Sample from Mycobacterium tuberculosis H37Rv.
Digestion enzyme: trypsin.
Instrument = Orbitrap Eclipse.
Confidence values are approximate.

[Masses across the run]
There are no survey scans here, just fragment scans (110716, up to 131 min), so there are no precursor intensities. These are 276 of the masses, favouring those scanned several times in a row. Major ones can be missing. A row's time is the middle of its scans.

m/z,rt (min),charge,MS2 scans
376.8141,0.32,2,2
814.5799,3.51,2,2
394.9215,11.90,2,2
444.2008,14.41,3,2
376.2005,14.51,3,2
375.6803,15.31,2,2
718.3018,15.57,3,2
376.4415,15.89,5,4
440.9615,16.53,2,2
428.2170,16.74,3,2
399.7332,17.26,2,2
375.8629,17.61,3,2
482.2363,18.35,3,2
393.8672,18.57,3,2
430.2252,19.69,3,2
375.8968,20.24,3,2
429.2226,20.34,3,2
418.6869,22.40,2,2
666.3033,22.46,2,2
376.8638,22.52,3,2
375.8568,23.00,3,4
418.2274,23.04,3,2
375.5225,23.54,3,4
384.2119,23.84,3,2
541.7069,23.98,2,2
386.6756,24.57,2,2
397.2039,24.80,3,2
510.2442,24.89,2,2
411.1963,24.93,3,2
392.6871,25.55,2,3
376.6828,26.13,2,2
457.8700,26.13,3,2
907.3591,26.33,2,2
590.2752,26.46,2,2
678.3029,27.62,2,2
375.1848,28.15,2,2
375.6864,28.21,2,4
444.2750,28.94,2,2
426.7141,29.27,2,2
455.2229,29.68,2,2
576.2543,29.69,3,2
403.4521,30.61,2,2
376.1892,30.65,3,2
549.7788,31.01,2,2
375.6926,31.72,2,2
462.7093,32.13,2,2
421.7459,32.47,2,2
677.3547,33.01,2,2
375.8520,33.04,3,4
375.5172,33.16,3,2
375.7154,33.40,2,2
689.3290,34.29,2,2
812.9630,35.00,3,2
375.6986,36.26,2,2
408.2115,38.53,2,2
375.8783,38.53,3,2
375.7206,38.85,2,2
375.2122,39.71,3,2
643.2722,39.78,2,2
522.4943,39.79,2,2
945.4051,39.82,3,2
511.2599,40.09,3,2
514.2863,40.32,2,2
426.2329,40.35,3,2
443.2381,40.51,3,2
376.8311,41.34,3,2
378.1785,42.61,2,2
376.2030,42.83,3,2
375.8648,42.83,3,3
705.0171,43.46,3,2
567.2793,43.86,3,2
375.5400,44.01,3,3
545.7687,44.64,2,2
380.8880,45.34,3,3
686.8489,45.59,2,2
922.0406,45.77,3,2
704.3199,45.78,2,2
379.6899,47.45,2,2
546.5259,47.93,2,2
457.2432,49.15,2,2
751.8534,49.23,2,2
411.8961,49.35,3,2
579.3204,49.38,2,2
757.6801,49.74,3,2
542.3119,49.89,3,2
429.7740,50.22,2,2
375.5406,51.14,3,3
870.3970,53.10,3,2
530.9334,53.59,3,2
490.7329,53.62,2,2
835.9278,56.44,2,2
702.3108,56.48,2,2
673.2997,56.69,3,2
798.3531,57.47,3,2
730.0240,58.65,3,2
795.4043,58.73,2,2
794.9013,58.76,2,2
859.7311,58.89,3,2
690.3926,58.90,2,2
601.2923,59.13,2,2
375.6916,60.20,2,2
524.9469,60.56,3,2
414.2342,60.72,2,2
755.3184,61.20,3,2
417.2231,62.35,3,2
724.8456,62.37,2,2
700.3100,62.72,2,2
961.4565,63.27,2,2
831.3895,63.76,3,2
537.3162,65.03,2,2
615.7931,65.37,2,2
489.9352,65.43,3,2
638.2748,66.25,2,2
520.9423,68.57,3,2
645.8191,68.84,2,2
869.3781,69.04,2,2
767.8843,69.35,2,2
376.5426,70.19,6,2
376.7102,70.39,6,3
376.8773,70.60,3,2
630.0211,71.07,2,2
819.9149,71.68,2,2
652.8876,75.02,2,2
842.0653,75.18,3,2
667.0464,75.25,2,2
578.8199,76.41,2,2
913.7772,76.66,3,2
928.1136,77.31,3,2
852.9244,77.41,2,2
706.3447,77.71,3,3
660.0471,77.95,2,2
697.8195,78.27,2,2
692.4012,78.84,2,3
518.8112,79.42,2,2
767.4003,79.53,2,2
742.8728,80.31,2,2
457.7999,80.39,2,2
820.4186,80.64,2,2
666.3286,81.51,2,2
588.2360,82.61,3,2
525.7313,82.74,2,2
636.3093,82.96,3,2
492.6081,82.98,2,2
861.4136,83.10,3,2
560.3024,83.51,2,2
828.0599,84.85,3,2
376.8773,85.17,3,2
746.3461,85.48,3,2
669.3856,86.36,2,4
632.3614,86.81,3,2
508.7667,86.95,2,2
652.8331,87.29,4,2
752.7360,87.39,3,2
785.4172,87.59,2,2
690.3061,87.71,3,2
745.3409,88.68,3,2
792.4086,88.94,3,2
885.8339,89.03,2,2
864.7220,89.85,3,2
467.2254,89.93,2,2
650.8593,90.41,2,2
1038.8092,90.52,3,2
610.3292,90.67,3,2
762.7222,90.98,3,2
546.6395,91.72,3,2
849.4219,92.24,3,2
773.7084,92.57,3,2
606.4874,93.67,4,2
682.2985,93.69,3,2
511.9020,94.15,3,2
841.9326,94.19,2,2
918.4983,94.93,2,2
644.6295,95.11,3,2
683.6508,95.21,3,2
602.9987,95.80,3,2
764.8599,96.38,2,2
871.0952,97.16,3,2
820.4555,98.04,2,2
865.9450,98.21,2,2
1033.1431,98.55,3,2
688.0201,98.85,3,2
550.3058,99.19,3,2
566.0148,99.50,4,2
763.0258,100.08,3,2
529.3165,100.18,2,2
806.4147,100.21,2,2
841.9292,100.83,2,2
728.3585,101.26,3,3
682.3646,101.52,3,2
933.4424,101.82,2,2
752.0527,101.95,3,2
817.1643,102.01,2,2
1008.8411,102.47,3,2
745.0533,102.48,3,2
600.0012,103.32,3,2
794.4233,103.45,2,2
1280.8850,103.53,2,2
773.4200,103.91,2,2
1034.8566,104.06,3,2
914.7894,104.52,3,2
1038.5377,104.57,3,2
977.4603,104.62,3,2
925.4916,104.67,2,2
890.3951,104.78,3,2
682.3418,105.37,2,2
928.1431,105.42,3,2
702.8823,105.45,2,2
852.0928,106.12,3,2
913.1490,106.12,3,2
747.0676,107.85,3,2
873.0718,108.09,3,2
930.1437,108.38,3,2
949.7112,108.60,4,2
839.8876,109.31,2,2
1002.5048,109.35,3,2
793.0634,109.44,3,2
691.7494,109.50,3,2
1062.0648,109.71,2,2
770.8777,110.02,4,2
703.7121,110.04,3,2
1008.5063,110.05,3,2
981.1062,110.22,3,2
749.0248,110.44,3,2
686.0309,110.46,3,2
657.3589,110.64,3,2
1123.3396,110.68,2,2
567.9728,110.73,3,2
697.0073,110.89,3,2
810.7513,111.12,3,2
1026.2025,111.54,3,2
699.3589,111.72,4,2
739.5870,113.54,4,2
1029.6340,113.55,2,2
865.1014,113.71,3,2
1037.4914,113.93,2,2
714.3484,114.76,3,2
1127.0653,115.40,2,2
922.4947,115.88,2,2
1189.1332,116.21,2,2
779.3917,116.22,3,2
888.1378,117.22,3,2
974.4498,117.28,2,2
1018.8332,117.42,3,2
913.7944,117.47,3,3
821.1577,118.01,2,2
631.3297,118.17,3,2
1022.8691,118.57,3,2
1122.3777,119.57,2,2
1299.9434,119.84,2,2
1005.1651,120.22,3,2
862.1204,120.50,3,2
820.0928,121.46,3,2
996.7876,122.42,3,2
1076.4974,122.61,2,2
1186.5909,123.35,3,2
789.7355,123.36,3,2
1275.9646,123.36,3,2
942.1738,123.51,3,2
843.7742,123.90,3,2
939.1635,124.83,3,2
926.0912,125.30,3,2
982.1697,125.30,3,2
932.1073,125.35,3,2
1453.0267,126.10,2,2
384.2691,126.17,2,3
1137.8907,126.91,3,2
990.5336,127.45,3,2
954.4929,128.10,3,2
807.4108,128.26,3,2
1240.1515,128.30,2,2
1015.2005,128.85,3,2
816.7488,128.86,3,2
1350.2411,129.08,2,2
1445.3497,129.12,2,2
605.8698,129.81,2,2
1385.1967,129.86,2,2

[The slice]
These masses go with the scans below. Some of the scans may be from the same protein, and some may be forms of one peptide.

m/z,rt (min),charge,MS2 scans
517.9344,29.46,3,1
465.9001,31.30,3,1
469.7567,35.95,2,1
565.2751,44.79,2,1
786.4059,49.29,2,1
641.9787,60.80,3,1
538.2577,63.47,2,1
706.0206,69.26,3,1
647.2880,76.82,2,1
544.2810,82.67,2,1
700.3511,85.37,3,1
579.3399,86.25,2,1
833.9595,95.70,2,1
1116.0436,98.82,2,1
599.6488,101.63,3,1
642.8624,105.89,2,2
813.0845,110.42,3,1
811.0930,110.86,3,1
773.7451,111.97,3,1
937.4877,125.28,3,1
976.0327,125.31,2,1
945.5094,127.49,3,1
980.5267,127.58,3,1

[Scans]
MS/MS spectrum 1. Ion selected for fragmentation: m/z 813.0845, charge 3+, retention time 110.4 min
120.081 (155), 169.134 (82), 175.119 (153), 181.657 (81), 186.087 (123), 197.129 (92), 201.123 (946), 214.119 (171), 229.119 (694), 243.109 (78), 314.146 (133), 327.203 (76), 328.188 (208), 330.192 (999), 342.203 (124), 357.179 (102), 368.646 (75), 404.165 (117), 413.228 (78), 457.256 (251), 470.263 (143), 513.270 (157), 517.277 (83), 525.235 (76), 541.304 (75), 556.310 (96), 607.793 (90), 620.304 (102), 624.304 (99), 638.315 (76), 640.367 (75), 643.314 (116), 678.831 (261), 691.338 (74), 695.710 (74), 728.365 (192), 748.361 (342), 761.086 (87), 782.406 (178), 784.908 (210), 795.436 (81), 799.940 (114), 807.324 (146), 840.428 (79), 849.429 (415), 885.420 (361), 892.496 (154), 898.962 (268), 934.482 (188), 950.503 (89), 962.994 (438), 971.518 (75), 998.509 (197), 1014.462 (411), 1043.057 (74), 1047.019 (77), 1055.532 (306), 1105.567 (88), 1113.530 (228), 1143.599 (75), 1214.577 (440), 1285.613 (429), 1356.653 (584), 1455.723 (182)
Leading candidate: DLVNAGAVELVAATVEHGASSEAAR (prob. 99%)
Source protein: Aspartyl/glutamyl-tRNA(Asn/Gln) amidotransferase subunit B (gatB, P9WN61)
Peak labels: 201.123 = a2 | 229.119 = b2 | 1356.653 = y14 | 1214.577 = y12 | 962.994 = y20++ | 1285.613 = y13 | 849.429 = y17++ | 1014.462 = y10 | 885.420 = y9 | 748.361 = y8 | 1055.532 = y22++ | 898.962 = y18++ | 678.831 = y14++ | 1113.530 = y11 | 784.908 = y16++ | 328.188 = b3 | 998.509 = y21++ | 728.365 = y15++ | 934.482 = y19++ | 1455.723 = y15 | 214.119 = int VN | 513.270 = b5 | 175.119 = y1 | 314.146 = int NAGA | 342.203 = int VEL | 186.087 = int NA | 643.314 = y13++ | 620.304 = y6 | 357.179 = int GAVE | 624.304 = b7-NH3 | 607.793 = y12++ | 840.428 = y17-H2O++ | 243.109 = int NAG | 1047.019 = y22-NH3++ | 327.203 = int LVN | 691.338 = y7

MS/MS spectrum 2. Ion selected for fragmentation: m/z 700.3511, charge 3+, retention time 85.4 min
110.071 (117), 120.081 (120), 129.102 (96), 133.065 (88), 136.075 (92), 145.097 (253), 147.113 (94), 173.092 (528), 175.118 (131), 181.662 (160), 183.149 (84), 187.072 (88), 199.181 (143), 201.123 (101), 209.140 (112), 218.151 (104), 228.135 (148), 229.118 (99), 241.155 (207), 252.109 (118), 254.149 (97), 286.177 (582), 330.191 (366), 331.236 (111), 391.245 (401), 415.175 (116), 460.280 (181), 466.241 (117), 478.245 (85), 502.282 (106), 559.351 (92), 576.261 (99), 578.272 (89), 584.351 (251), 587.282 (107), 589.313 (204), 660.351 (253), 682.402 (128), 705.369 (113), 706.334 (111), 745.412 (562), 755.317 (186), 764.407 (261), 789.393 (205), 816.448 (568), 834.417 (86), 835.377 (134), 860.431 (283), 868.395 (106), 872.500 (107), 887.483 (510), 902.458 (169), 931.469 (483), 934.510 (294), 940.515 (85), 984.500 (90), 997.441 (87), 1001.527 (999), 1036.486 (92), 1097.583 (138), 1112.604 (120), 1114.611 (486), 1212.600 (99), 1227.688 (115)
Leading candidate: QVVEGVLAGEGEPEQVMTAR (prob. 90%)
Source protein: Aspartyl/glutamyl-tRNA(Asn/Gln) amidotransferase subunit B (gatB, P9WN61)
Peak labels: 931.469 = y8 | 228.135 = b2 | 175.118 = y1 | 466.241 = y8++ | 705.369 = y6 | 834.417 = y7 | 478.245 = y4
Probably mixed in: TALLNAAGEVELAK/2 at m/z 700.39, with 147.113 = y1 | 173.092 = b2 | 218.151 = y2 | 286.177 = b3 | 331.236 = y3 | 460.280 = y4 | 745.412 = y7 | 816.448 = y8 | 887.483 = y9 | 940.515 = b10 | 1001.527 = y10 | 1114.611 = y11

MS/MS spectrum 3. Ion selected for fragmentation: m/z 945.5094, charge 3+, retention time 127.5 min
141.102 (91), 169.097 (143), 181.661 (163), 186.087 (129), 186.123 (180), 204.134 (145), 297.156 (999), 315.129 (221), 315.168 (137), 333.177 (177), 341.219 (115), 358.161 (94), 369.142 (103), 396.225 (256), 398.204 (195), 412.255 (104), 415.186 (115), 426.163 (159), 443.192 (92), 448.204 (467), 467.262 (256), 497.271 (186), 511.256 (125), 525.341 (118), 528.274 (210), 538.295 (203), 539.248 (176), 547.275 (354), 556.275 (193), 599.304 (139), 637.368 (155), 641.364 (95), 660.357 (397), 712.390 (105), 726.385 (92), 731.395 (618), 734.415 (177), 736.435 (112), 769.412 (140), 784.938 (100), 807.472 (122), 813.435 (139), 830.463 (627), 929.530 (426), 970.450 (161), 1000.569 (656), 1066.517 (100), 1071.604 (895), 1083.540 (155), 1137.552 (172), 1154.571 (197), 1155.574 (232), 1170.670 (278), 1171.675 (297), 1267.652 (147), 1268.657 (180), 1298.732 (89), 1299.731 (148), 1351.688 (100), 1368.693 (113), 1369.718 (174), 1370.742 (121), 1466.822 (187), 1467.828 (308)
Leading candidate: ANEAGIGLDELAITPAQVAAVVALVDEGK (prob. 99%)
Source protein: Aspartyl/glutamyl-tRNA(Asn/Gln) amidotransferase subunit B (gatB, P9WN61)
Peak labels: 297.156 = int PAQ | 1071.604 = y11 | 1000.569 = y10 | 830.463 = y8 | 731.395 = y7 | 448.204 = y4 | 929.530 = y9 | 660.357 = y6 | 547.275 = y5 | 1467.828 = y15 13C | 1171.675 = y12 13C | 1170.670 = y12 | 467.262 = int PAQVA | 396.225 = int PAQV | 1155.574 = b12 13C | 315.129 = b3 | 538.295 = int PAQVAA | 1154.571 = b12 | 398.204 = int TPAQ | 556.275 = b6 | 1466.822 = y15 | 186.123 = y2-H2O | 1268.657 = b13 13C | 333.177 = y3 | 539.248 = b6-NH3 | 1137.552 = b12-NH3 | 970.450 = b10 | 426.163 = b5-NH3 | 1083.540 = b11 | 1267.652 = b13 | 204.134 = y2 | 169.097 = int PA | 813.435 = y8-NH3 | 315.168 = y3-H2O | 186.087 = b2 | 341.219 = int GIGL | 1368.693 = b14 | 369.142 = b4-NH3 | 1066.517 = b11-NH3 | 1351.688 = b14-NH3 | 641.364 = y13-NH3++ | 358.161 = int LDE | 726.385 = b8 | 443.192 = b5 | 141.102 = int PA-CO | 1298.732 = y13

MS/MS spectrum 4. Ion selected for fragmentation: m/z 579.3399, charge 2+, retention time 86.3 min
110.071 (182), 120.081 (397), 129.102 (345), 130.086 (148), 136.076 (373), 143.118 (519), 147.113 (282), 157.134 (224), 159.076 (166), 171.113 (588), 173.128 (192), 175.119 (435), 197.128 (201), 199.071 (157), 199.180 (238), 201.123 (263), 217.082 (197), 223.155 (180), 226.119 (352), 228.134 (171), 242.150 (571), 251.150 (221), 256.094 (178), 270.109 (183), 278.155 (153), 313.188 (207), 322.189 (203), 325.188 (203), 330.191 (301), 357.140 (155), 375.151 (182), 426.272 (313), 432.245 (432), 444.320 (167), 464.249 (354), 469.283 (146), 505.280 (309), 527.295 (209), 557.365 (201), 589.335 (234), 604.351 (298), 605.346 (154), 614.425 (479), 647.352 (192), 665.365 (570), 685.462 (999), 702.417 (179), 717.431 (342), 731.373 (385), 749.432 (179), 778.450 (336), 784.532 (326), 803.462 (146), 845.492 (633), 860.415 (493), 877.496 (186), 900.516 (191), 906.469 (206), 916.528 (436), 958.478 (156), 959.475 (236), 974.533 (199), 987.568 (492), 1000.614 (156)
Leading candidate: VAAAGAIVGAVMK (prob. 99%)
Source protein: Aspartyl/glutamyl-tRNA(Asn/Gln) amidotransferase subunit B (gatB, P9WN61)
Peak labels: 845.492 = y9 | 171.113 = b2 | 242.150 = b3 | 143.118 = a2 | 987.568 = y11 | 916.528 = y10 | 129.102 = y1-H2O | 717.431 = y7 | 505.280 = y5 | 604.351 = y6 | 147.113 = y1 | 313.188 = b4 | 228.134 = int VGA | 278.155 = y2 | 130.086 = y1-NH3
Probably mixed in: IHAITELVEGQNPSTK/3 at m/z 579.64, with 251.150 = b2 | 322.189 = b3 | 432.245 = y4 | 665.365 = b6 | 731.373 = y7 | 778.450 = b7 | 860.415 = y8 | 959.475 = y9

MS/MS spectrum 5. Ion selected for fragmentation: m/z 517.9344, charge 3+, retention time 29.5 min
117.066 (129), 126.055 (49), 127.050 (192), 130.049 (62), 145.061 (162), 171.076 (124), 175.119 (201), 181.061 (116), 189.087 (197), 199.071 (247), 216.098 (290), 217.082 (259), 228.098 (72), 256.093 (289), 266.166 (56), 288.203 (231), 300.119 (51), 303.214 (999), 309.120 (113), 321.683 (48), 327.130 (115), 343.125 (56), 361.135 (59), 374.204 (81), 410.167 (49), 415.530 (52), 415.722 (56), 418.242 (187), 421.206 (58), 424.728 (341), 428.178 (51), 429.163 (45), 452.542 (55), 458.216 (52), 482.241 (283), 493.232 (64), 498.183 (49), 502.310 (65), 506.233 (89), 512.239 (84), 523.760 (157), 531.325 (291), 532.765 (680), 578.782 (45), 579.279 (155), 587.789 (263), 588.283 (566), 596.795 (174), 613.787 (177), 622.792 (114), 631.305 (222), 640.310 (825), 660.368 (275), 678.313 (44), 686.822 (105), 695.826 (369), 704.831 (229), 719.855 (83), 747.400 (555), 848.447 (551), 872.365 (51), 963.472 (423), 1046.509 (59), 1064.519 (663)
Leading candidate: IDDVHQGEGVAAGKR (prob. 90%)
Source protein: Cysteine--tRNA ligase (cysS, P9WFW1)
Peak labels: 303.214 = y2 | 175.119 = y1 | 719.855 = y14++ | 502.310 = y5
Probably mixed in: GSESQTDTSELDKR/3 at m/z 518.24, with 145.061 = b2 | 361.135 = b4 | 418.242 = y3 | 531.325 = y4 | 660.368 = y5 | 747.400 = y6 | 848.447 = y7 | 963.472 = y8 | 1064.519 = y9

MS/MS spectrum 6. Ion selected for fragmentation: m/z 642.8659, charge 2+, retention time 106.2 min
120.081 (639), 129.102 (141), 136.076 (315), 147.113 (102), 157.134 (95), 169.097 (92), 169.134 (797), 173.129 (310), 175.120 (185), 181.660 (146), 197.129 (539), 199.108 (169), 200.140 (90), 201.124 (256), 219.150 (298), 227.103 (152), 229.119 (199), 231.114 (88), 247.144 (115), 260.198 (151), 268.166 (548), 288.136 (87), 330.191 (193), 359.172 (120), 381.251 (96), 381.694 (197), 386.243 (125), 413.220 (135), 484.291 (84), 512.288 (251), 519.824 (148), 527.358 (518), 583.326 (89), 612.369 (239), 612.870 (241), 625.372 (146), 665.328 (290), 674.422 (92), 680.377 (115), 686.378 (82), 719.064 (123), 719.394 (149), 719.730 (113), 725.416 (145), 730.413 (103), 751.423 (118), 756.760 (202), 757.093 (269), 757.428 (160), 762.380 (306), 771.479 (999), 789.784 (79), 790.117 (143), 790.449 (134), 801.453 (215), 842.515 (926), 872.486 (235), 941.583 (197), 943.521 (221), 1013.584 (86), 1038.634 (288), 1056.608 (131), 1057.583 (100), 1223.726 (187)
Leading candidate: VELAAALEALER (prob. 90%)
Source protein: UDP-N-acetylmuramoyl-L-alanyl-D-glutamate--2,6-diaminopimelate ligase (murE, P9WJL3)
Peak labels: 201.124 = a2 | 872.486 = y8 | 943.521 = y9 | 801.453 = y7 | 229.119 = b2 | 175.120 = y1 | 1056.608 = y10 | 730.413 = y6
Probably mixed in: VFPVAPFPAVIK/2 at m/z 642.89, with 147.113 = y1 | 247.144 = b2 | 260.198 = y2 | 527.358 = y5 | 674.422 = y6 | 771.479 = y7 | 842.515 = y8 | 941.583 = y9 | 1038.634 = y10

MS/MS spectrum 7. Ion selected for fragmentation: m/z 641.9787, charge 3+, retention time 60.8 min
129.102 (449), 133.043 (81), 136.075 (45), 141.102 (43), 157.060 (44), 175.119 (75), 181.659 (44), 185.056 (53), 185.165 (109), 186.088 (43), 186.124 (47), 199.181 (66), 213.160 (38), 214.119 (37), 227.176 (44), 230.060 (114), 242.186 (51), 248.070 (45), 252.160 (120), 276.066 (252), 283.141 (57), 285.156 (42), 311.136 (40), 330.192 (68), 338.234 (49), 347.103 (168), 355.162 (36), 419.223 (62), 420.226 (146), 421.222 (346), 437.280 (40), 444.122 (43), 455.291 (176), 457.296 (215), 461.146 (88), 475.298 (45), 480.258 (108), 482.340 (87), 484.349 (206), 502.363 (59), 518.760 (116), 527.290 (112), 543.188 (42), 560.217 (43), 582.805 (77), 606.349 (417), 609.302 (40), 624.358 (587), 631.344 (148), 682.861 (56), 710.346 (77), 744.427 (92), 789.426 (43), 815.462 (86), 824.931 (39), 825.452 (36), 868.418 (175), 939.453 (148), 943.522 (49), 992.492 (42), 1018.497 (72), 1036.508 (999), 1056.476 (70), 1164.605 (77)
Leading candidate: C[Carbamidomethyl]DANVSLKPAGTTEFGTR (prob. 99%)
Source protein: Aspartyl/glutamyl-tRNA(Asn/Gln) amidotransferase subunit B (gatB, P9WN61)
Peak labels: 1036.508 = y10 | 276.066 = b2 | 868.418 = y8 | 347.103 = b3 | 939.453 = y9 | 518.760 = y10++ | 480.258 = y4 | 461.146 = b4 | 133.043 = a1 | 582.805 = y11++ | 1164.605 = y11 | 710.346 = y6 | 175.119 = y1 | 1018.497 = y10-H2O | 682.861 = y13++ | 248.070 = a2 | 560.217 = b5 | 444.122 = b4-NH3 | 789.426 = y15++ | 543.188 = b5-NH3 | 285.156 = int ANV | 609.302 = y5 | 824.931 = y16++
Probably mixed in: LVQQAIGDQLAK/2 at m/z 642.37, with 213.160 = b2 | 631.344 = y6 | 744.427 = y7 | 815.462 = y8 | 825.452 = b8 | 943.522 = y9

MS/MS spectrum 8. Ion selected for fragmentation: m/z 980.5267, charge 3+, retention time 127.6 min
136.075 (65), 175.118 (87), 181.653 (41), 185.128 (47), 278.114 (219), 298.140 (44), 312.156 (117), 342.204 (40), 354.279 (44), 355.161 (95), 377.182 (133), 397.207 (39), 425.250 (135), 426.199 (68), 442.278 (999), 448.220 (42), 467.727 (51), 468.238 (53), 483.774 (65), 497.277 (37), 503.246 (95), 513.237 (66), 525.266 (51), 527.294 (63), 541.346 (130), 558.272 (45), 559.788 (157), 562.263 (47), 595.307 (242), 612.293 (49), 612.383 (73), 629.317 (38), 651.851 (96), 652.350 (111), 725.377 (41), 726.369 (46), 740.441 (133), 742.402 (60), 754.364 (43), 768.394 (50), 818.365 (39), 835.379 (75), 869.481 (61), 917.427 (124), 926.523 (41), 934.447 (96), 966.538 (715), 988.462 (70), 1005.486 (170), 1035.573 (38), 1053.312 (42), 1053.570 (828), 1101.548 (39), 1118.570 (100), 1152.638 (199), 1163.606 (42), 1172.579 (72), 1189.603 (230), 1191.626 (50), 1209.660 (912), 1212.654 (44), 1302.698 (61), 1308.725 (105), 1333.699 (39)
Leading candidate: YNVANC[Carbamidomethyl]LVALAILDTVGVSPEQAVPGLR (prob. 99%)
Source protein: UDP-N-acetylmuramoyl-L-alanyl-D-glutamate--2,6-diaminopimelate ligase (murE, P9WJL3)
Peak labels: 442.278 = y4 | 1209.660 = y12 | 1053.570 = y10 | 966.538 = y9 | 1189.603 = b11 | 278.114 = b2 | 1152.638 = y11 | 1005.486 = b9 | 425.250 = y4-NH3 | 740.441 = y7 | 377.182 = b3 | 541.346 = y5 | 917.427 = b8-NH3 | 1308.725 = y13 | 1118.570 = b10 | 934.447 = b8 | 355.161 = int PEQ | 175.118 = y1 | 835.379 = b7 | 612.383 = y6 | 1172.579 = b11-NH3 | 988.462 = b9-NH3 | 426.199 = int PEQA | 136.075 = Imm-Y | 483.774 = y9++ | 527.294 = y10++ | 869.481 = y8 | 1302.698 = b12 | 525.266 = int PEQAV | 562.263 = b5 | 185.128 = int AL | 448.220 = b4 | 342.204 = int ILD | 1101.548 = b10-NH3

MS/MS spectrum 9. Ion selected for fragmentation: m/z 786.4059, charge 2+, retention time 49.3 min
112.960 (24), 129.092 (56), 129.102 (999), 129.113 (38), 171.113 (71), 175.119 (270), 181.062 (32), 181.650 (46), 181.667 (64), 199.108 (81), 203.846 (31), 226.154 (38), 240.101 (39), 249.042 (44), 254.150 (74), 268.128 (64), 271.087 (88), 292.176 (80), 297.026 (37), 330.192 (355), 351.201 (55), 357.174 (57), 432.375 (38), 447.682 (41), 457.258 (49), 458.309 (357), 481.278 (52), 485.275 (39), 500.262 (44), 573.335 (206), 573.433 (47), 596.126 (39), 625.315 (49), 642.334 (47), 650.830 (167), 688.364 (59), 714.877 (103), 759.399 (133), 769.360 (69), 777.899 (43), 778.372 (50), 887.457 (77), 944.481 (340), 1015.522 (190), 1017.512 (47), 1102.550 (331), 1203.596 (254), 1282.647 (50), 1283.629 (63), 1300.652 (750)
Leading candidate: [Acetyl]-TKPTSAGQADDALVR (prob. 99%)
Source protein: Lysine N-acyltransferase MbtK (mbtK, P9WK15)
Peak labels: 1300.652 = y13 | 458.309 = y4 | 944.481 = y9 | 1102.550 = y11 | 175.119 = y1 | 1203.596 = y12 | 573.335 = y5 | 1015.522 = y10 | 650.830 = y13++ | 759.399 = y7 | 714.877 = y14++ | 199.108 = int PT | 887.457 = y8 | 254.150 = b2-H2O | 171.113 = int PT-CO | 1283.629 = y13-NH3 | 688.364 = y6 | 351.201 = b3-H2O | 1282.647 = y13-H2O | 777.899 = p-NH3++ | 129.113 = Imm-R | 226.154 = int KP

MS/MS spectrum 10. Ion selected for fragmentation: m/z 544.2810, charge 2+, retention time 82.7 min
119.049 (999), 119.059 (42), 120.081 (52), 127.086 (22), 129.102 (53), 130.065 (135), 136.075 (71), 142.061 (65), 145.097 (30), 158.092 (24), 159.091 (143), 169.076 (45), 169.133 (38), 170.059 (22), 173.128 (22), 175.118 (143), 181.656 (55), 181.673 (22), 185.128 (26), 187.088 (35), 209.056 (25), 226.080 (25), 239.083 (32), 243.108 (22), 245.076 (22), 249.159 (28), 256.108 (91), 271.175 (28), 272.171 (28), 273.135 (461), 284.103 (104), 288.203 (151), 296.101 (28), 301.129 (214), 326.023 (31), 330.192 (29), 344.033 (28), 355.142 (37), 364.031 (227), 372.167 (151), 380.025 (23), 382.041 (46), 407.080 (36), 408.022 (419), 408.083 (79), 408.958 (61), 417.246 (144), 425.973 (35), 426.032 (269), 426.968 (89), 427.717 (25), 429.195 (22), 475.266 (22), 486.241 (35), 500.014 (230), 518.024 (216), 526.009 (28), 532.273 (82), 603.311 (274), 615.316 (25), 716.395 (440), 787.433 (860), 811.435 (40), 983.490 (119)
Leading candidate: NWALADEIR (prob. 99%)
Source protein: Cysteine--tRNA ligase (cysS, P9WFW1)
Peak labels: 787.433 = y7 | 273.135 = a2 | 716.395 = y6 | 603.311 = y5 | 301.129 = b2 | 288.203 = y2 | 372.167 = b3 | 417.246 = y3 | 159.091 = Imm-W | 175.118 = y1 | 284.103 = b2-NH3 | 532.273 = y4 | 355.142 = b3-NH3 | 271.175 = y2-NH3 | 185.128 = int AL | 158.092 = y1-NH3 | 245.076 = int DE

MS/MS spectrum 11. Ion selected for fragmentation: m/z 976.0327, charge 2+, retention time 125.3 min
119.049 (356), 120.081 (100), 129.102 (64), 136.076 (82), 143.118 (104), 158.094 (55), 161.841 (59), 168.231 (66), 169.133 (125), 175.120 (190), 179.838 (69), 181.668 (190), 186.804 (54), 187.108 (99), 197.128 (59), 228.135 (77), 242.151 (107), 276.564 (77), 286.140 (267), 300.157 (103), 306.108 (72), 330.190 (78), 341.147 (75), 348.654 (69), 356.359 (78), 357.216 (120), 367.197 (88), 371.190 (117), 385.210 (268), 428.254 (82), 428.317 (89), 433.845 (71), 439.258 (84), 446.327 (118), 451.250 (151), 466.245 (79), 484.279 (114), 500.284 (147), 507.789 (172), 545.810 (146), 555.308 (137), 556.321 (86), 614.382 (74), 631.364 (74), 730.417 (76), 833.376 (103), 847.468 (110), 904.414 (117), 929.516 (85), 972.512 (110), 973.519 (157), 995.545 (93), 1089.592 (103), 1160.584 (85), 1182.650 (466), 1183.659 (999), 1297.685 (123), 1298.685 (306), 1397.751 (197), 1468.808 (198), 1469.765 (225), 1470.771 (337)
Leading candidate: GLDVVAVDPIPEMLDVLR (prob. 90%)
Source protein: Uncharacterized methyltransferase Rv3342 (Rv3342, P9WK01)
Peak labels: 1182.650 = y10 | 385.210 = b4 | 286.140 = b3 | 175.120 = y1 | 555.308 = b6 | 1297.685 = y11 | 357.216 = a4 | 484.279 = b5 | 972.512 = y8 | 143.118 = a2 | 367.197 = b4-H2O | 158.094 = y1-NH3

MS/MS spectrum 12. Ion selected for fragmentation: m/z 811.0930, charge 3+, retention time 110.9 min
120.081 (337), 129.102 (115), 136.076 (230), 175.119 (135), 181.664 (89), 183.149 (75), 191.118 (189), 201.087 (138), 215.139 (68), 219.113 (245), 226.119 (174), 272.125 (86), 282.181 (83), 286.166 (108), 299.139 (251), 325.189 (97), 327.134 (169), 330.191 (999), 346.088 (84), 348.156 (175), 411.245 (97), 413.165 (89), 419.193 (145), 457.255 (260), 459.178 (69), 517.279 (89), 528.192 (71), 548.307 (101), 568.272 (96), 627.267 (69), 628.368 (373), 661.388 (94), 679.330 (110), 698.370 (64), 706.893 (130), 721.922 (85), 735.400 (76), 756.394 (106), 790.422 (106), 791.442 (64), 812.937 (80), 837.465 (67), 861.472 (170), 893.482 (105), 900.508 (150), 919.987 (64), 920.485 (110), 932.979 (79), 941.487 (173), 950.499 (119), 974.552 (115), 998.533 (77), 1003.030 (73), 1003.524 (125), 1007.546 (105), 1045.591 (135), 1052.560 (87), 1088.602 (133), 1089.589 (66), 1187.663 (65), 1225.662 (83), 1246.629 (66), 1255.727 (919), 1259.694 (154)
Leading candidate: FAEALDDDLSVPIALAEIHHVR (prob. 99%)
Source protein: Cysteine--tRNA ligase (cysS, P9WFW1)
Peak labels: 1255.727 = y11 | 628.368 = y11++ | 120.081 = Imm-F | 219.113 = b2 | 191.118 = a2 | 348.156 = b3 | 941.487 = y17-H2O++ | 861.472 = y7 | 419.193 = b4 | 175.119 = y1 | 1045.591 = y9 | 950.499 = y17++ | 974.552 = y8 | 790.422 = y6 | 548.307 = y4 | 411.245 = y3 | 661.388 = y5 | 272.125 = int AEA | 346.088 = int DDD | 282.181 = int PIA | 998.533 = y18-NH3++

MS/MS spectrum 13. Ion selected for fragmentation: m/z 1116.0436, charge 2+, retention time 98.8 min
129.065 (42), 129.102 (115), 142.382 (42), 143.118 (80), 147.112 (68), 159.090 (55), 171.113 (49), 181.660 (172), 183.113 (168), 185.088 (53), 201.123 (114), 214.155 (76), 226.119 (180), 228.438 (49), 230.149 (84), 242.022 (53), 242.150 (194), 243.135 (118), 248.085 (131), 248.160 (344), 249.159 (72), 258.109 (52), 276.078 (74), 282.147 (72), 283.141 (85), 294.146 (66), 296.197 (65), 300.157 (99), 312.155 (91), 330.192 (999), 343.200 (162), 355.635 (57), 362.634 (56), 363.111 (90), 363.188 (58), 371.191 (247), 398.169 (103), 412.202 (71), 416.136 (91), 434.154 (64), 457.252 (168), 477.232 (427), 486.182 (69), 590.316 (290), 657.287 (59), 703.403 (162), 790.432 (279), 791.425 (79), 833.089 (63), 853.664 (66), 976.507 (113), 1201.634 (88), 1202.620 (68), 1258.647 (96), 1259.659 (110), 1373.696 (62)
Leading candidate: AGIEVTDTADGPQWSLLGGDTK (prob. 99%)
Source protein: Cysteine--tRNA ligase (cysS, P9WFW1)
Peak labels: 477.232 = y5 | 248.160 = y2 | 590.316 = y6 | 790.432 = y8 | 371.191 = b4 | 242.150 = b3 | 343.200 = a4 | 703.403 = y7 | 129.102 = y1-H2O | 976.507 = y9 | 1259.659 = y12 13C | 398.169 = int DGPQ | 300.157 = int GIE | 1258.647 = y12 | 1201.634 = y11 | 283.141 = int GPQ | 230.149 = y2-H2O | 214.155 = a3 | 282.147 = int GIE-H2O | 412.202 = int PQW | 147.112 = y1 | 1373.696 = y13 | 363.188 = y3 | 159.090 = Imm-W | 129.065 = b2

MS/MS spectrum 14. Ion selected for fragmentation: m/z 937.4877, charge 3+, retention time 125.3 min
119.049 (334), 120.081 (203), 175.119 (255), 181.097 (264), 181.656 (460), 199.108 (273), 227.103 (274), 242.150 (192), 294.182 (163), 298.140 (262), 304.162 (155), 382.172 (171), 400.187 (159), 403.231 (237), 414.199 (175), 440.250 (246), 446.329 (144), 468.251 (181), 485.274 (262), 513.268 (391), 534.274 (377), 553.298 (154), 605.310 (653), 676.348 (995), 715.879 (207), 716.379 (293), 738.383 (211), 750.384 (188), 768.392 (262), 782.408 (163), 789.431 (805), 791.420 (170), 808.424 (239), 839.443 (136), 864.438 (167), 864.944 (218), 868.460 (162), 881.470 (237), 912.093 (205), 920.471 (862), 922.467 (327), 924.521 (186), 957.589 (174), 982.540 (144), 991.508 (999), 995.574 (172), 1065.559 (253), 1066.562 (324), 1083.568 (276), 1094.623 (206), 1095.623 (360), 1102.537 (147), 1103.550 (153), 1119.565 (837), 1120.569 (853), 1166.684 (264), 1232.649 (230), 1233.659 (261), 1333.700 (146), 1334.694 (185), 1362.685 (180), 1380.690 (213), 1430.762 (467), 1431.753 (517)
Leading candidate: VGGADLPSALTTPEAPTLQAMLAAMVER (prob. 99%)
Source protein: UDP-N-acetylmuramoyl-L-alanyl-D-glutamate--2,6-diaminopimelate ligase (murE, P9WJL3)
Peak labels: 991.508 = y9 | 676.348 = y6 | 920.471 = y8 | 1120.569 = y10 13C | 1119.565 = y10 | 789.431 = y7 | 605.310 = y5 | 1430.762 = y13 | 513.268 = b6 | 534.274 = y4 | 1066.562 = b12-H2O 13C | 716.379 = y13++ 13C | 1083.568 = b12 | 227.103 = int PE | 199.108 = int TP | 181.097 = int TP-H2O | 485.274 = a6 | 298.140 = int PEA | 768.392 = b9 | 1233.659 = y11 13C | 175.119 = y1 | 1065.559 = b12-H2O | 440.250 = int PTLQ | 403.231 = y3 | 881.470 = b10 | 1232.649 = y11 | 864.944 = y16++ 13C | 1380.690 = b15 | 715.879 = y13++ | 242.150 = int LQ | 750.384 = b9-H2O | 1334.694 = y12 13C | 1362.685 = b15-H2O | 382.172 = b5-H2O | 864.438 = y16++ | 400.187 = b5 | 304.162 = y2 | 1103.550 = y10-NH3 13C | 1102.537 = y10-NH3 | 1333.700 = y12

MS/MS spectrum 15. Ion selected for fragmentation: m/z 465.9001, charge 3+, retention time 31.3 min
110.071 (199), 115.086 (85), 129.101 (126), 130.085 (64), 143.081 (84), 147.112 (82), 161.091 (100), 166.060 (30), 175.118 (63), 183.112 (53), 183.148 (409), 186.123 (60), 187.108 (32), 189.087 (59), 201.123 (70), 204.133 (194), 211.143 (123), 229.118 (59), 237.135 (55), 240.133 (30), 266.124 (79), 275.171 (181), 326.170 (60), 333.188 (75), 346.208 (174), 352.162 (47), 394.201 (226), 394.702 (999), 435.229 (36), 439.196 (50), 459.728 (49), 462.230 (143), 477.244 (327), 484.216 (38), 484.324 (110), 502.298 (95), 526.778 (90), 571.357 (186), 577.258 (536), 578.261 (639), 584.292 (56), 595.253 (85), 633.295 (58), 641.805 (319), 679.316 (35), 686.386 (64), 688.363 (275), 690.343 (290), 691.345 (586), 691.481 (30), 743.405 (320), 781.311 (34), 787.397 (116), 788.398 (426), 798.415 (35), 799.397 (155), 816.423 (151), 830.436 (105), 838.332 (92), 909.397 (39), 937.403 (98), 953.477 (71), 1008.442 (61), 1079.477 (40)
Relative to scan 5, this peptide measures about 156.10 Da lighter. Moved by the same mass, divided by the ion's charge: that scan's y2 to 147.112 (y1 here), y5 to 346.208 (y4 here), y14++ to 641.805 (y13++ here).
Leading candidate: IDDVHQGEGVAAGK (prob. 99%)
Source protein: Cysteine--tRNA ligase (cysS, P9WFW1)
Peak labels: 477.244 = y10++ | 641.805 = y13++ | 688.363 = y8 | 110.071 = Imm-H | 204.133 = y2 | 275.171 = y3 | 346.208 = y4 | 799.397 = y9-NH3 | 816.423 = y9 | 129.101 = y1-H2O | 502.298 = y6 | 526.778 = y11++ | 147.112 = y1 | 953.477 = y10 | 201.123 = a2 | 130.085 = y1-NH3 | 186.123 = y2-H2O | 229.118 = b2 | 633.295 = y13-NH3++ | 584.292 = y12++ | 352.162 = int DVH | 798.415 = y9-H2O | 187.108 = y2-NH3

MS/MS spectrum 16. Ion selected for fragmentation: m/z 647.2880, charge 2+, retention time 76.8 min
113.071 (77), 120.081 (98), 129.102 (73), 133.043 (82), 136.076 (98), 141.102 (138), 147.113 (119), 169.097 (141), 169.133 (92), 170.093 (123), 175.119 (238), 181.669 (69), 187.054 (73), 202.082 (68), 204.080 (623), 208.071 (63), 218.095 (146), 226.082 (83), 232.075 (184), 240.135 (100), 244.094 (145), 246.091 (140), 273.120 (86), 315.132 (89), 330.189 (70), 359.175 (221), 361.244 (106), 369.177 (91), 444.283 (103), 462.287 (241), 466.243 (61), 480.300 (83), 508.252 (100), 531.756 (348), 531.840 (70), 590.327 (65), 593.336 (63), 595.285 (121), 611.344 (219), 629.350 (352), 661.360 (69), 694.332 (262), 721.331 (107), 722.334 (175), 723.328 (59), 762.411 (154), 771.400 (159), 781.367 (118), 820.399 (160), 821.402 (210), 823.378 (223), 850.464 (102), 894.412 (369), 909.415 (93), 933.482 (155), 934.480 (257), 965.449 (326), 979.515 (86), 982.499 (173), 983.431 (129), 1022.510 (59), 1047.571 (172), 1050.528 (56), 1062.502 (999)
Leading candidate: C[Carbamidomethyl]APAAEWFGER (prob. 99%)
Source protein: Putative S-adenosyl-L-methionine-dependent methyltransferase Rv0281 (Rv0281, P9WFI9)
Peak labels: 1062.502 = y9 | 204.080 = a2 | 894.412 = y7 | 531.756 = y9++ | 965.449 = y8 | 694.332 = y5 | 175.119 = y1 | 823.378 = y6 | 232.075 = b2 | 240.135 = int APA | 508.252 = y4 | 120.081 = Imm-F | 369.177 = int PAAE | 133.043 = a1
Probably mixed in: NMLLVSEC[Carbamidomethyl]VAR/2 at m/z 646.33, with 246.091 = b2 | 359.175 = b3 | 721.331 = y6 | 820.399 = y7 | 933.482 = y8

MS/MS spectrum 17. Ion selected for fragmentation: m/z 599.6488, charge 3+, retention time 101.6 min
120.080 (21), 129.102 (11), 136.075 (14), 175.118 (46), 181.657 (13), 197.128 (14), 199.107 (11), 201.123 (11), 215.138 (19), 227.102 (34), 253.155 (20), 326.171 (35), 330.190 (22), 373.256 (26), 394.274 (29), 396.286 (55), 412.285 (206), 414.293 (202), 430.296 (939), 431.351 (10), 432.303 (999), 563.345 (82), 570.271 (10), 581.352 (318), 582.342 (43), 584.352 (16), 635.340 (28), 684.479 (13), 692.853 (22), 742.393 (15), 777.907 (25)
Leading candidate: EIAVDLRDDWPQALR (prob. 90%)
Source protein: Putative S-adenosyl-L-methionine-dependent methyltransferase Rv0281 (Rv0281, P9WFI9)
Peak labels: 175.118 = y1 | 635.340 = y10++ | 777.907 = y13++ | 692.853 = y11++ | 215.138 = a2 | 584.352 = y5 | 742.393 = y12++

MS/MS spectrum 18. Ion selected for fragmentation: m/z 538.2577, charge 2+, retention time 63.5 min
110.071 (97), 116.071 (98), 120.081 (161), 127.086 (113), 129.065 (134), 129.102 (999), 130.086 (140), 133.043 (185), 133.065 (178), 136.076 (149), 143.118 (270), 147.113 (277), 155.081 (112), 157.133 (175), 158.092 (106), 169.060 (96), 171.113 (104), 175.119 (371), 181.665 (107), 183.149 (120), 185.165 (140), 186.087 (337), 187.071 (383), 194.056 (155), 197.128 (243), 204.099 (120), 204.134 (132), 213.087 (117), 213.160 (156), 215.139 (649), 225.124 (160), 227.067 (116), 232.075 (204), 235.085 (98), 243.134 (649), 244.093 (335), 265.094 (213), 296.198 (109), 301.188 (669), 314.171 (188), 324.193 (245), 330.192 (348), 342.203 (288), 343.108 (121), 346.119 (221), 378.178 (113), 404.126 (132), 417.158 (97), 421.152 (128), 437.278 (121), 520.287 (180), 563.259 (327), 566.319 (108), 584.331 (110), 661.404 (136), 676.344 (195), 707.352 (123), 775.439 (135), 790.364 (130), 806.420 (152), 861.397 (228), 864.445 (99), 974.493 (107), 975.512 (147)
Leading candidate: ELVLEAC[Carbamidomethyl]GQG (prob. 99%)
Source protein: Aspartyl/glutamyl-tRNA(Asn/Gln) amidotransferase subunit B (gatB, P9WN61)
Peak labels: 243.134 = b2 | 215.139 = a2 | 187.071 = y2-NH3 | 186.087 = y2-H2O | 244.093 = y3-NH3 | 342.203 = b3 | 324.193 = b3-H2O | 346.119 = int C[Carbamidomethyl]GQ | 314.171 = int LEA | 133.043 = Imm-C(cam) | 225.124 = b2-H2O | 404.126 = y4-NH3 | 421.152 = y4 | 437.278 = b4-H2O | 204.099 = y2 | 584.331 = b5 | 566.319 = b5-H2O | 417.158 = int AC[Carbamidomethyl]GQ

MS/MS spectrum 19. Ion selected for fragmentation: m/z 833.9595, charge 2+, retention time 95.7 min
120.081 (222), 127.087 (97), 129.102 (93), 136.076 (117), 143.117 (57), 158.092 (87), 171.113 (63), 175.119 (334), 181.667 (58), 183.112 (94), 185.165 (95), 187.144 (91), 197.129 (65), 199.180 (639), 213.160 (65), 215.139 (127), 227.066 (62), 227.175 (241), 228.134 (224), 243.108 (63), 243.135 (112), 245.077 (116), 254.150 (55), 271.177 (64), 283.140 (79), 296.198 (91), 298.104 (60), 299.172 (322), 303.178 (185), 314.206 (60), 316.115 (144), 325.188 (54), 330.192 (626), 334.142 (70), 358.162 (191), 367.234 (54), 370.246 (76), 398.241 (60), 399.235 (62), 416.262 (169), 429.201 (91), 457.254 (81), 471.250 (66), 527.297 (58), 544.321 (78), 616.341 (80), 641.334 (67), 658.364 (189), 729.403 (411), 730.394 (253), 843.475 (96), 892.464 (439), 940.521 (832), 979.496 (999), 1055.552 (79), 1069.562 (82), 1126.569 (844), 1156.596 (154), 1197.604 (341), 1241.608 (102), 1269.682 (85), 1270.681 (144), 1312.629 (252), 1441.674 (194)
Leading candidate: GAVAVLTDPAGVAEIAGR (prob. 99%)
Source protein: UDP-N-acetylmuramoyl-L-alanyl-D-glutamate--2,6-diaminopimelate ligase (murE, P9WJL3)
Peak labels: 940.521 = y10 | 175.119 = y1 | 299.172 = b4 | 228.134 = b3 | 303.178 = y3 | 416.262 = y4 | 1156.596 = y12 | 843.475 = y9 | 296.198 = int VLT-H2O | 158.092 = y1-NH3 | 1269.682 = y13 | 616.341 = y6 | 1055.552 = y11 | 370.246 = a5 | 271.177 = a4 | 399.235 = y4-NH3 | 314.206 = int VLT | 398.241 = b5 | 527.297 = y5-H2O | 325.188 = int PAGV
Probably mixed in: LLEDAFSYANQLGAR/2 at m/z 834.42, with 227.175 = b2 | 544.321 = y5 | 658.364 = y6 | 729.403 = y7 | 892.464 = y8 | 979.496 = y9 | 1126.569 = y10 | 1197.604 = y11 | 1312.629 = y12 | 1441.674 = y13

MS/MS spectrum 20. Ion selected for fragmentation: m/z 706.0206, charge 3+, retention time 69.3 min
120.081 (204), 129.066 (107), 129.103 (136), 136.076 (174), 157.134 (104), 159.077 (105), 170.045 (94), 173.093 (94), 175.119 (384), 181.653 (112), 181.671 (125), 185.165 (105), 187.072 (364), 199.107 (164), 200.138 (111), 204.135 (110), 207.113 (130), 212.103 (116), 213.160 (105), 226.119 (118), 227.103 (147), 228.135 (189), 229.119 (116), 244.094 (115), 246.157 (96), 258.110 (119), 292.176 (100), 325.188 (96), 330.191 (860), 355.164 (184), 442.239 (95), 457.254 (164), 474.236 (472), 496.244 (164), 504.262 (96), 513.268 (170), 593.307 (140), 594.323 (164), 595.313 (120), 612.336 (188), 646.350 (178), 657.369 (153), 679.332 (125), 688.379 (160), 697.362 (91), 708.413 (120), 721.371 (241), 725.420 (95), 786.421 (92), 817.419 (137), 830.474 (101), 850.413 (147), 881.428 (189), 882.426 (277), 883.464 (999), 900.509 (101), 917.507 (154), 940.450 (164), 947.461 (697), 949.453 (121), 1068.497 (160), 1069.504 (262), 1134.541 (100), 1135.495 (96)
Leading candidate: QVVEGVLAGEGEPEQVM[Oxidation]TAR at M+1 (prob. 99%)
Source protein: Aspartyl/glutamyl-tRNA(Asn/Gln) amidotransferase subunit B (gatB, P9WN61)
Peak labels: 883.464 = y8-CH4SO | 947.461 = y8 | 474.236 = y8++ | 175.119 = y1 | 721.371 = y6 | 228.135 = b2 | 612.336 = b6 | 355.164 = int PEQ | 513.268 = b5 | 496.244 = b5-NH3 | 594.323 = b6-H2O | 657.369 = y6-CH4SO | 850.413 = y7 | 593.307 = y5 | 595.313 = b6-NH3 | 258.110 = int AGE | 244.094 = int GEG | 200.138 = a2 | 246.157 = y2 | 442.239 = y8-CH4SO++ | 725.420 = b7

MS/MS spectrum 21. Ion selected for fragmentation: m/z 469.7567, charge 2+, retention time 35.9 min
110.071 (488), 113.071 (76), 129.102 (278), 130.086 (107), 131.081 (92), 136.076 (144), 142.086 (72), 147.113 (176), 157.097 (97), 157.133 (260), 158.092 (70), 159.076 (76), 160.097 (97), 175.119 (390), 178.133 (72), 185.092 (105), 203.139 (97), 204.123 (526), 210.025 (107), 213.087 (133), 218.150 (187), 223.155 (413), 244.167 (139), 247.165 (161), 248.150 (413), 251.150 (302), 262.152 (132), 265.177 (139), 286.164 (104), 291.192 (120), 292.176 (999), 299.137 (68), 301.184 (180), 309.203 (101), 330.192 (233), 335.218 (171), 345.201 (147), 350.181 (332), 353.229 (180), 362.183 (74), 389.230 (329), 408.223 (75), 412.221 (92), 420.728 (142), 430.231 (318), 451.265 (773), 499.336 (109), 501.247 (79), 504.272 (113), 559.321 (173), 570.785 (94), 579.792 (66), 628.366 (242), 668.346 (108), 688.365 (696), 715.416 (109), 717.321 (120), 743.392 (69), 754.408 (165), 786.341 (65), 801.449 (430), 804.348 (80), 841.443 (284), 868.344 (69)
Leading candidate: HLEAALER (prob. 95%)
Source protein: HTH-type transcriptional regulator Rv2324 (Rv2324, P71888)
Peak labels: 688.365 = y6 | 110.071 = Imm-H | 801.449 = y7 | 223.155 = a2 | 175.119 = y1 | 251.150 = b2 | 559.321 = y5 | 362.183 = b3-H2O | 158.092 = y1-NH3

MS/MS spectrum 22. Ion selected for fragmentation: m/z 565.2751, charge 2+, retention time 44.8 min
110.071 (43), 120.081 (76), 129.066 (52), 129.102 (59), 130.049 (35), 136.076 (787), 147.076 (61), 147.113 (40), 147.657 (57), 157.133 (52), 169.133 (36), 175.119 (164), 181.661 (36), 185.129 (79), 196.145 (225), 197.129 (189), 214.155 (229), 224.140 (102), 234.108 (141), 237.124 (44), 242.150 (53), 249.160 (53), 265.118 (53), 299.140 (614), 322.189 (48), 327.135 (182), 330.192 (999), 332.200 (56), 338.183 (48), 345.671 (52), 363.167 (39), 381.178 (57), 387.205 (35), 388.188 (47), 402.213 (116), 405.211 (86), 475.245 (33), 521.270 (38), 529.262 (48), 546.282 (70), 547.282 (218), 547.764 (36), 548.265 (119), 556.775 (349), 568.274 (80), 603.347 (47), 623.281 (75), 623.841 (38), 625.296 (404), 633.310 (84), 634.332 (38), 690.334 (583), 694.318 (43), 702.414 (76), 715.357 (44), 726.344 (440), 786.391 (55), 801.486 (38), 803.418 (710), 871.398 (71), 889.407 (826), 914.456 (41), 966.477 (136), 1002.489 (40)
Leading candidate: YYLGSAHYR (prob. 99%)
Source protein: Cysteine--tRNA ligase (cysS, P9WFW1)
Peak labels: 136.076 = Imm-Y | 803.418 = y7 | 299.140 = a2 | 690.334 = y6 | 327.135 = b2 | 175.119 = y1 | 966.477 = y8 | 402.213 = y7++ | 633.310 = y5 | 546.282 = y4 | 786.391 = y7-NH3 | 345.671 = y6++ | 529.262 = y4-NH3 | 338.183 = y2 | 110.071 = Imm-H | 475.245 = y3
Probably mixed in: QIYTGYTER/2 at m/z 565.78, with 242.150 = b2 | 405.211 = y3 | 568.274 = y4 | 625.296 = y5 | 726.344 = b6 | 889.407 = y7 | 1002.489 = y8

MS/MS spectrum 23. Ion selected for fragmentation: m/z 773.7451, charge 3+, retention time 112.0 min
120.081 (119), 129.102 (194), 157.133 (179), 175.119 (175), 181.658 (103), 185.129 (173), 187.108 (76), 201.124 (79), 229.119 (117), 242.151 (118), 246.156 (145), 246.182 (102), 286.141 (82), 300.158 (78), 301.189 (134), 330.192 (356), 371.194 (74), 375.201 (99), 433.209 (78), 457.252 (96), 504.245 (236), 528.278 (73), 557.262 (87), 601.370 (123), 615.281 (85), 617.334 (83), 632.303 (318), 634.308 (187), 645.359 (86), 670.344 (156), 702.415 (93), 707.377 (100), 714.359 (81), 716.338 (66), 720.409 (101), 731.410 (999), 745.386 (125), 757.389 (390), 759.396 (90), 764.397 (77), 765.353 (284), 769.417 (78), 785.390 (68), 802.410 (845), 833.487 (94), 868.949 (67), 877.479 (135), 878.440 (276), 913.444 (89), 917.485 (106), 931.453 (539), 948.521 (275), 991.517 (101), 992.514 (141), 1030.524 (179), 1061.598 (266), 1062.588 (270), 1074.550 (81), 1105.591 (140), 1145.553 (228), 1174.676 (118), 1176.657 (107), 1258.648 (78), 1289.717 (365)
Leading candidate: LALDAVHLDILDVEGLQEEAR (prob. 99%)
Source protein: Citrate lyase subunit beta-like protein (citE, P9WPE1)
Peak labels: 802.410 = y7 | 931.453 = y8 | 1289.717 = b12 | 632.303 = y5 | 948.521 = b9 | 1061.598 = b10 | 504.245 = y4 | 1145.553 = y10 | 1030.524 = y9 | 157.133 = a2 | 175.119 = y1 | 185.129 = b2 | 246.156 = y2 | 745.386 = y6 | 1174.676 = b11 | 242.151 = int LQ | 229.119 = int LD | 720.409 = b7 | 375.201 = y3 | 833.487 = b8 | 913.444 = y8-H2O | 645.359 = b12++ | 615.281 = y5-NH3 | 201.124 = int LD-CO | 300.158 = int ALD | 1258.648 = y11 | 371.194 = int LQE | 785.390 = y7-NH3 | 868.949 = y15++
Probably mixed in: GVEFIAINTDAQALLMSDADVK/3 at m/z 774.40, with 246.182 = y2 | 286.141 = b3 | 433.209 = b4 | 617.334 = b6 | 634.308 = y6 | 765.353 = y7 | 991.517 = y9

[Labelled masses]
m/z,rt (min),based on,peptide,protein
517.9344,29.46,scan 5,IDDVHQGEGVAAGKR,cysS
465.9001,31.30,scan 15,IDDVHQGEGVAAGK,cysS
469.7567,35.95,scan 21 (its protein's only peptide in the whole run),HLEAALER,Rv2324 (rests on one peptide)
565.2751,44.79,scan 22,YYLGSAHYR,cysS
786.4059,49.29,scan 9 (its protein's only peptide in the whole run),[Acetyl]-TKPTSAGQADDALVR,mbtK (rests on one peptide)
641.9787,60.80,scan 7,C[Carbamidomethyl]DANVSLKPAGTTEFGTR,gatB
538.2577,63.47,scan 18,ELVLEAC[Carbamidomethyl]GQG,gatB
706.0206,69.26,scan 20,QVVEGVLAGEGEPEQVM[Oxidation]TAR at M+1,gatB
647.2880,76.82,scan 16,C[Carbamidomethyl]APAAEWFGER,Rv0281
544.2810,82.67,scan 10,NWALADEIR,cysS
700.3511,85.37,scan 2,QVVEGVLAGEGEPEQVMTAR,gatB
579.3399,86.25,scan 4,VAAAGAIVGAVMK,gatB
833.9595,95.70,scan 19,GAVAVLTDPAGVAEIAGR,murE
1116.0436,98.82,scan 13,AGIEVTDTADGPQWSLLGGDTK,cysS
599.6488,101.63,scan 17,EIAVDLRDDWPQALR,Rv0281
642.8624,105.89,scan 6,VELAAALEALER,murE
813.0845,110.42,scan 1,DLVNAGAVELVAATVEHGASSEAAR,gatB
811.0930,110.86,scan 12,FAEALDDDLSVPIALAEIHHVR,cysS
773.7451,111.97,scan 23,LALDAVHLDILDVEGLQEEAR,citE
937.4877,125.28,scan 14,VGGADLPSALTTPEAPTLQAMLAAMVER,murE
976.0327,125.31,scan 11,GLDVVAVDPIPEMLDVLR,Rv3342
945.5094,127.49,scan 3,ANEAGIGLDELAITPAQVAAVVALVDEGK,gatB
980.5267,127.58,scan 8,YNVANC[Carbamidomethyl]LVALAILDTVGVSPEQAVPGLR,murE

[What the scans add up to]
- Scans 1, 2, 3, 4, 7, 18 and 20: 6 peptides of Aspartyl/glutamyl-tRNA(Asn/Gln) amidotransferase subunit B (gatB, P9WN61). These scans cover residues 227-244, 351-375, 386-414, 422-441, 475-487 and 500-509 of its 509 residues.
- Scans 5, 10, 12, 13, 15 and 22: 6 peptides of Cysteine--tRNA ligase (cysS, P9WFW1). These scans cover residues 164-178, 292-300, 343-364, 434-442 and 448-469 of its 469 residues.
- Scans 6, 8, 14 and 19: 4 peptides of UDP-N-acetylmuramoyl-L-alanyl-D-glutamate--2,6-diaminopimelate ligase (murE, P9WJL3). These scans cover residues 99-116, 185-212, 343-370 and 522-533 of its 535 residues.
- Scans 16 and 17: 2 peptides of Putative S-adenosyl-L-methionine-dependent methyltransferase Rv0281 (Rv0281, P9WFI9). These scans cover residues 151-165 and 250-260 of its 302 residues.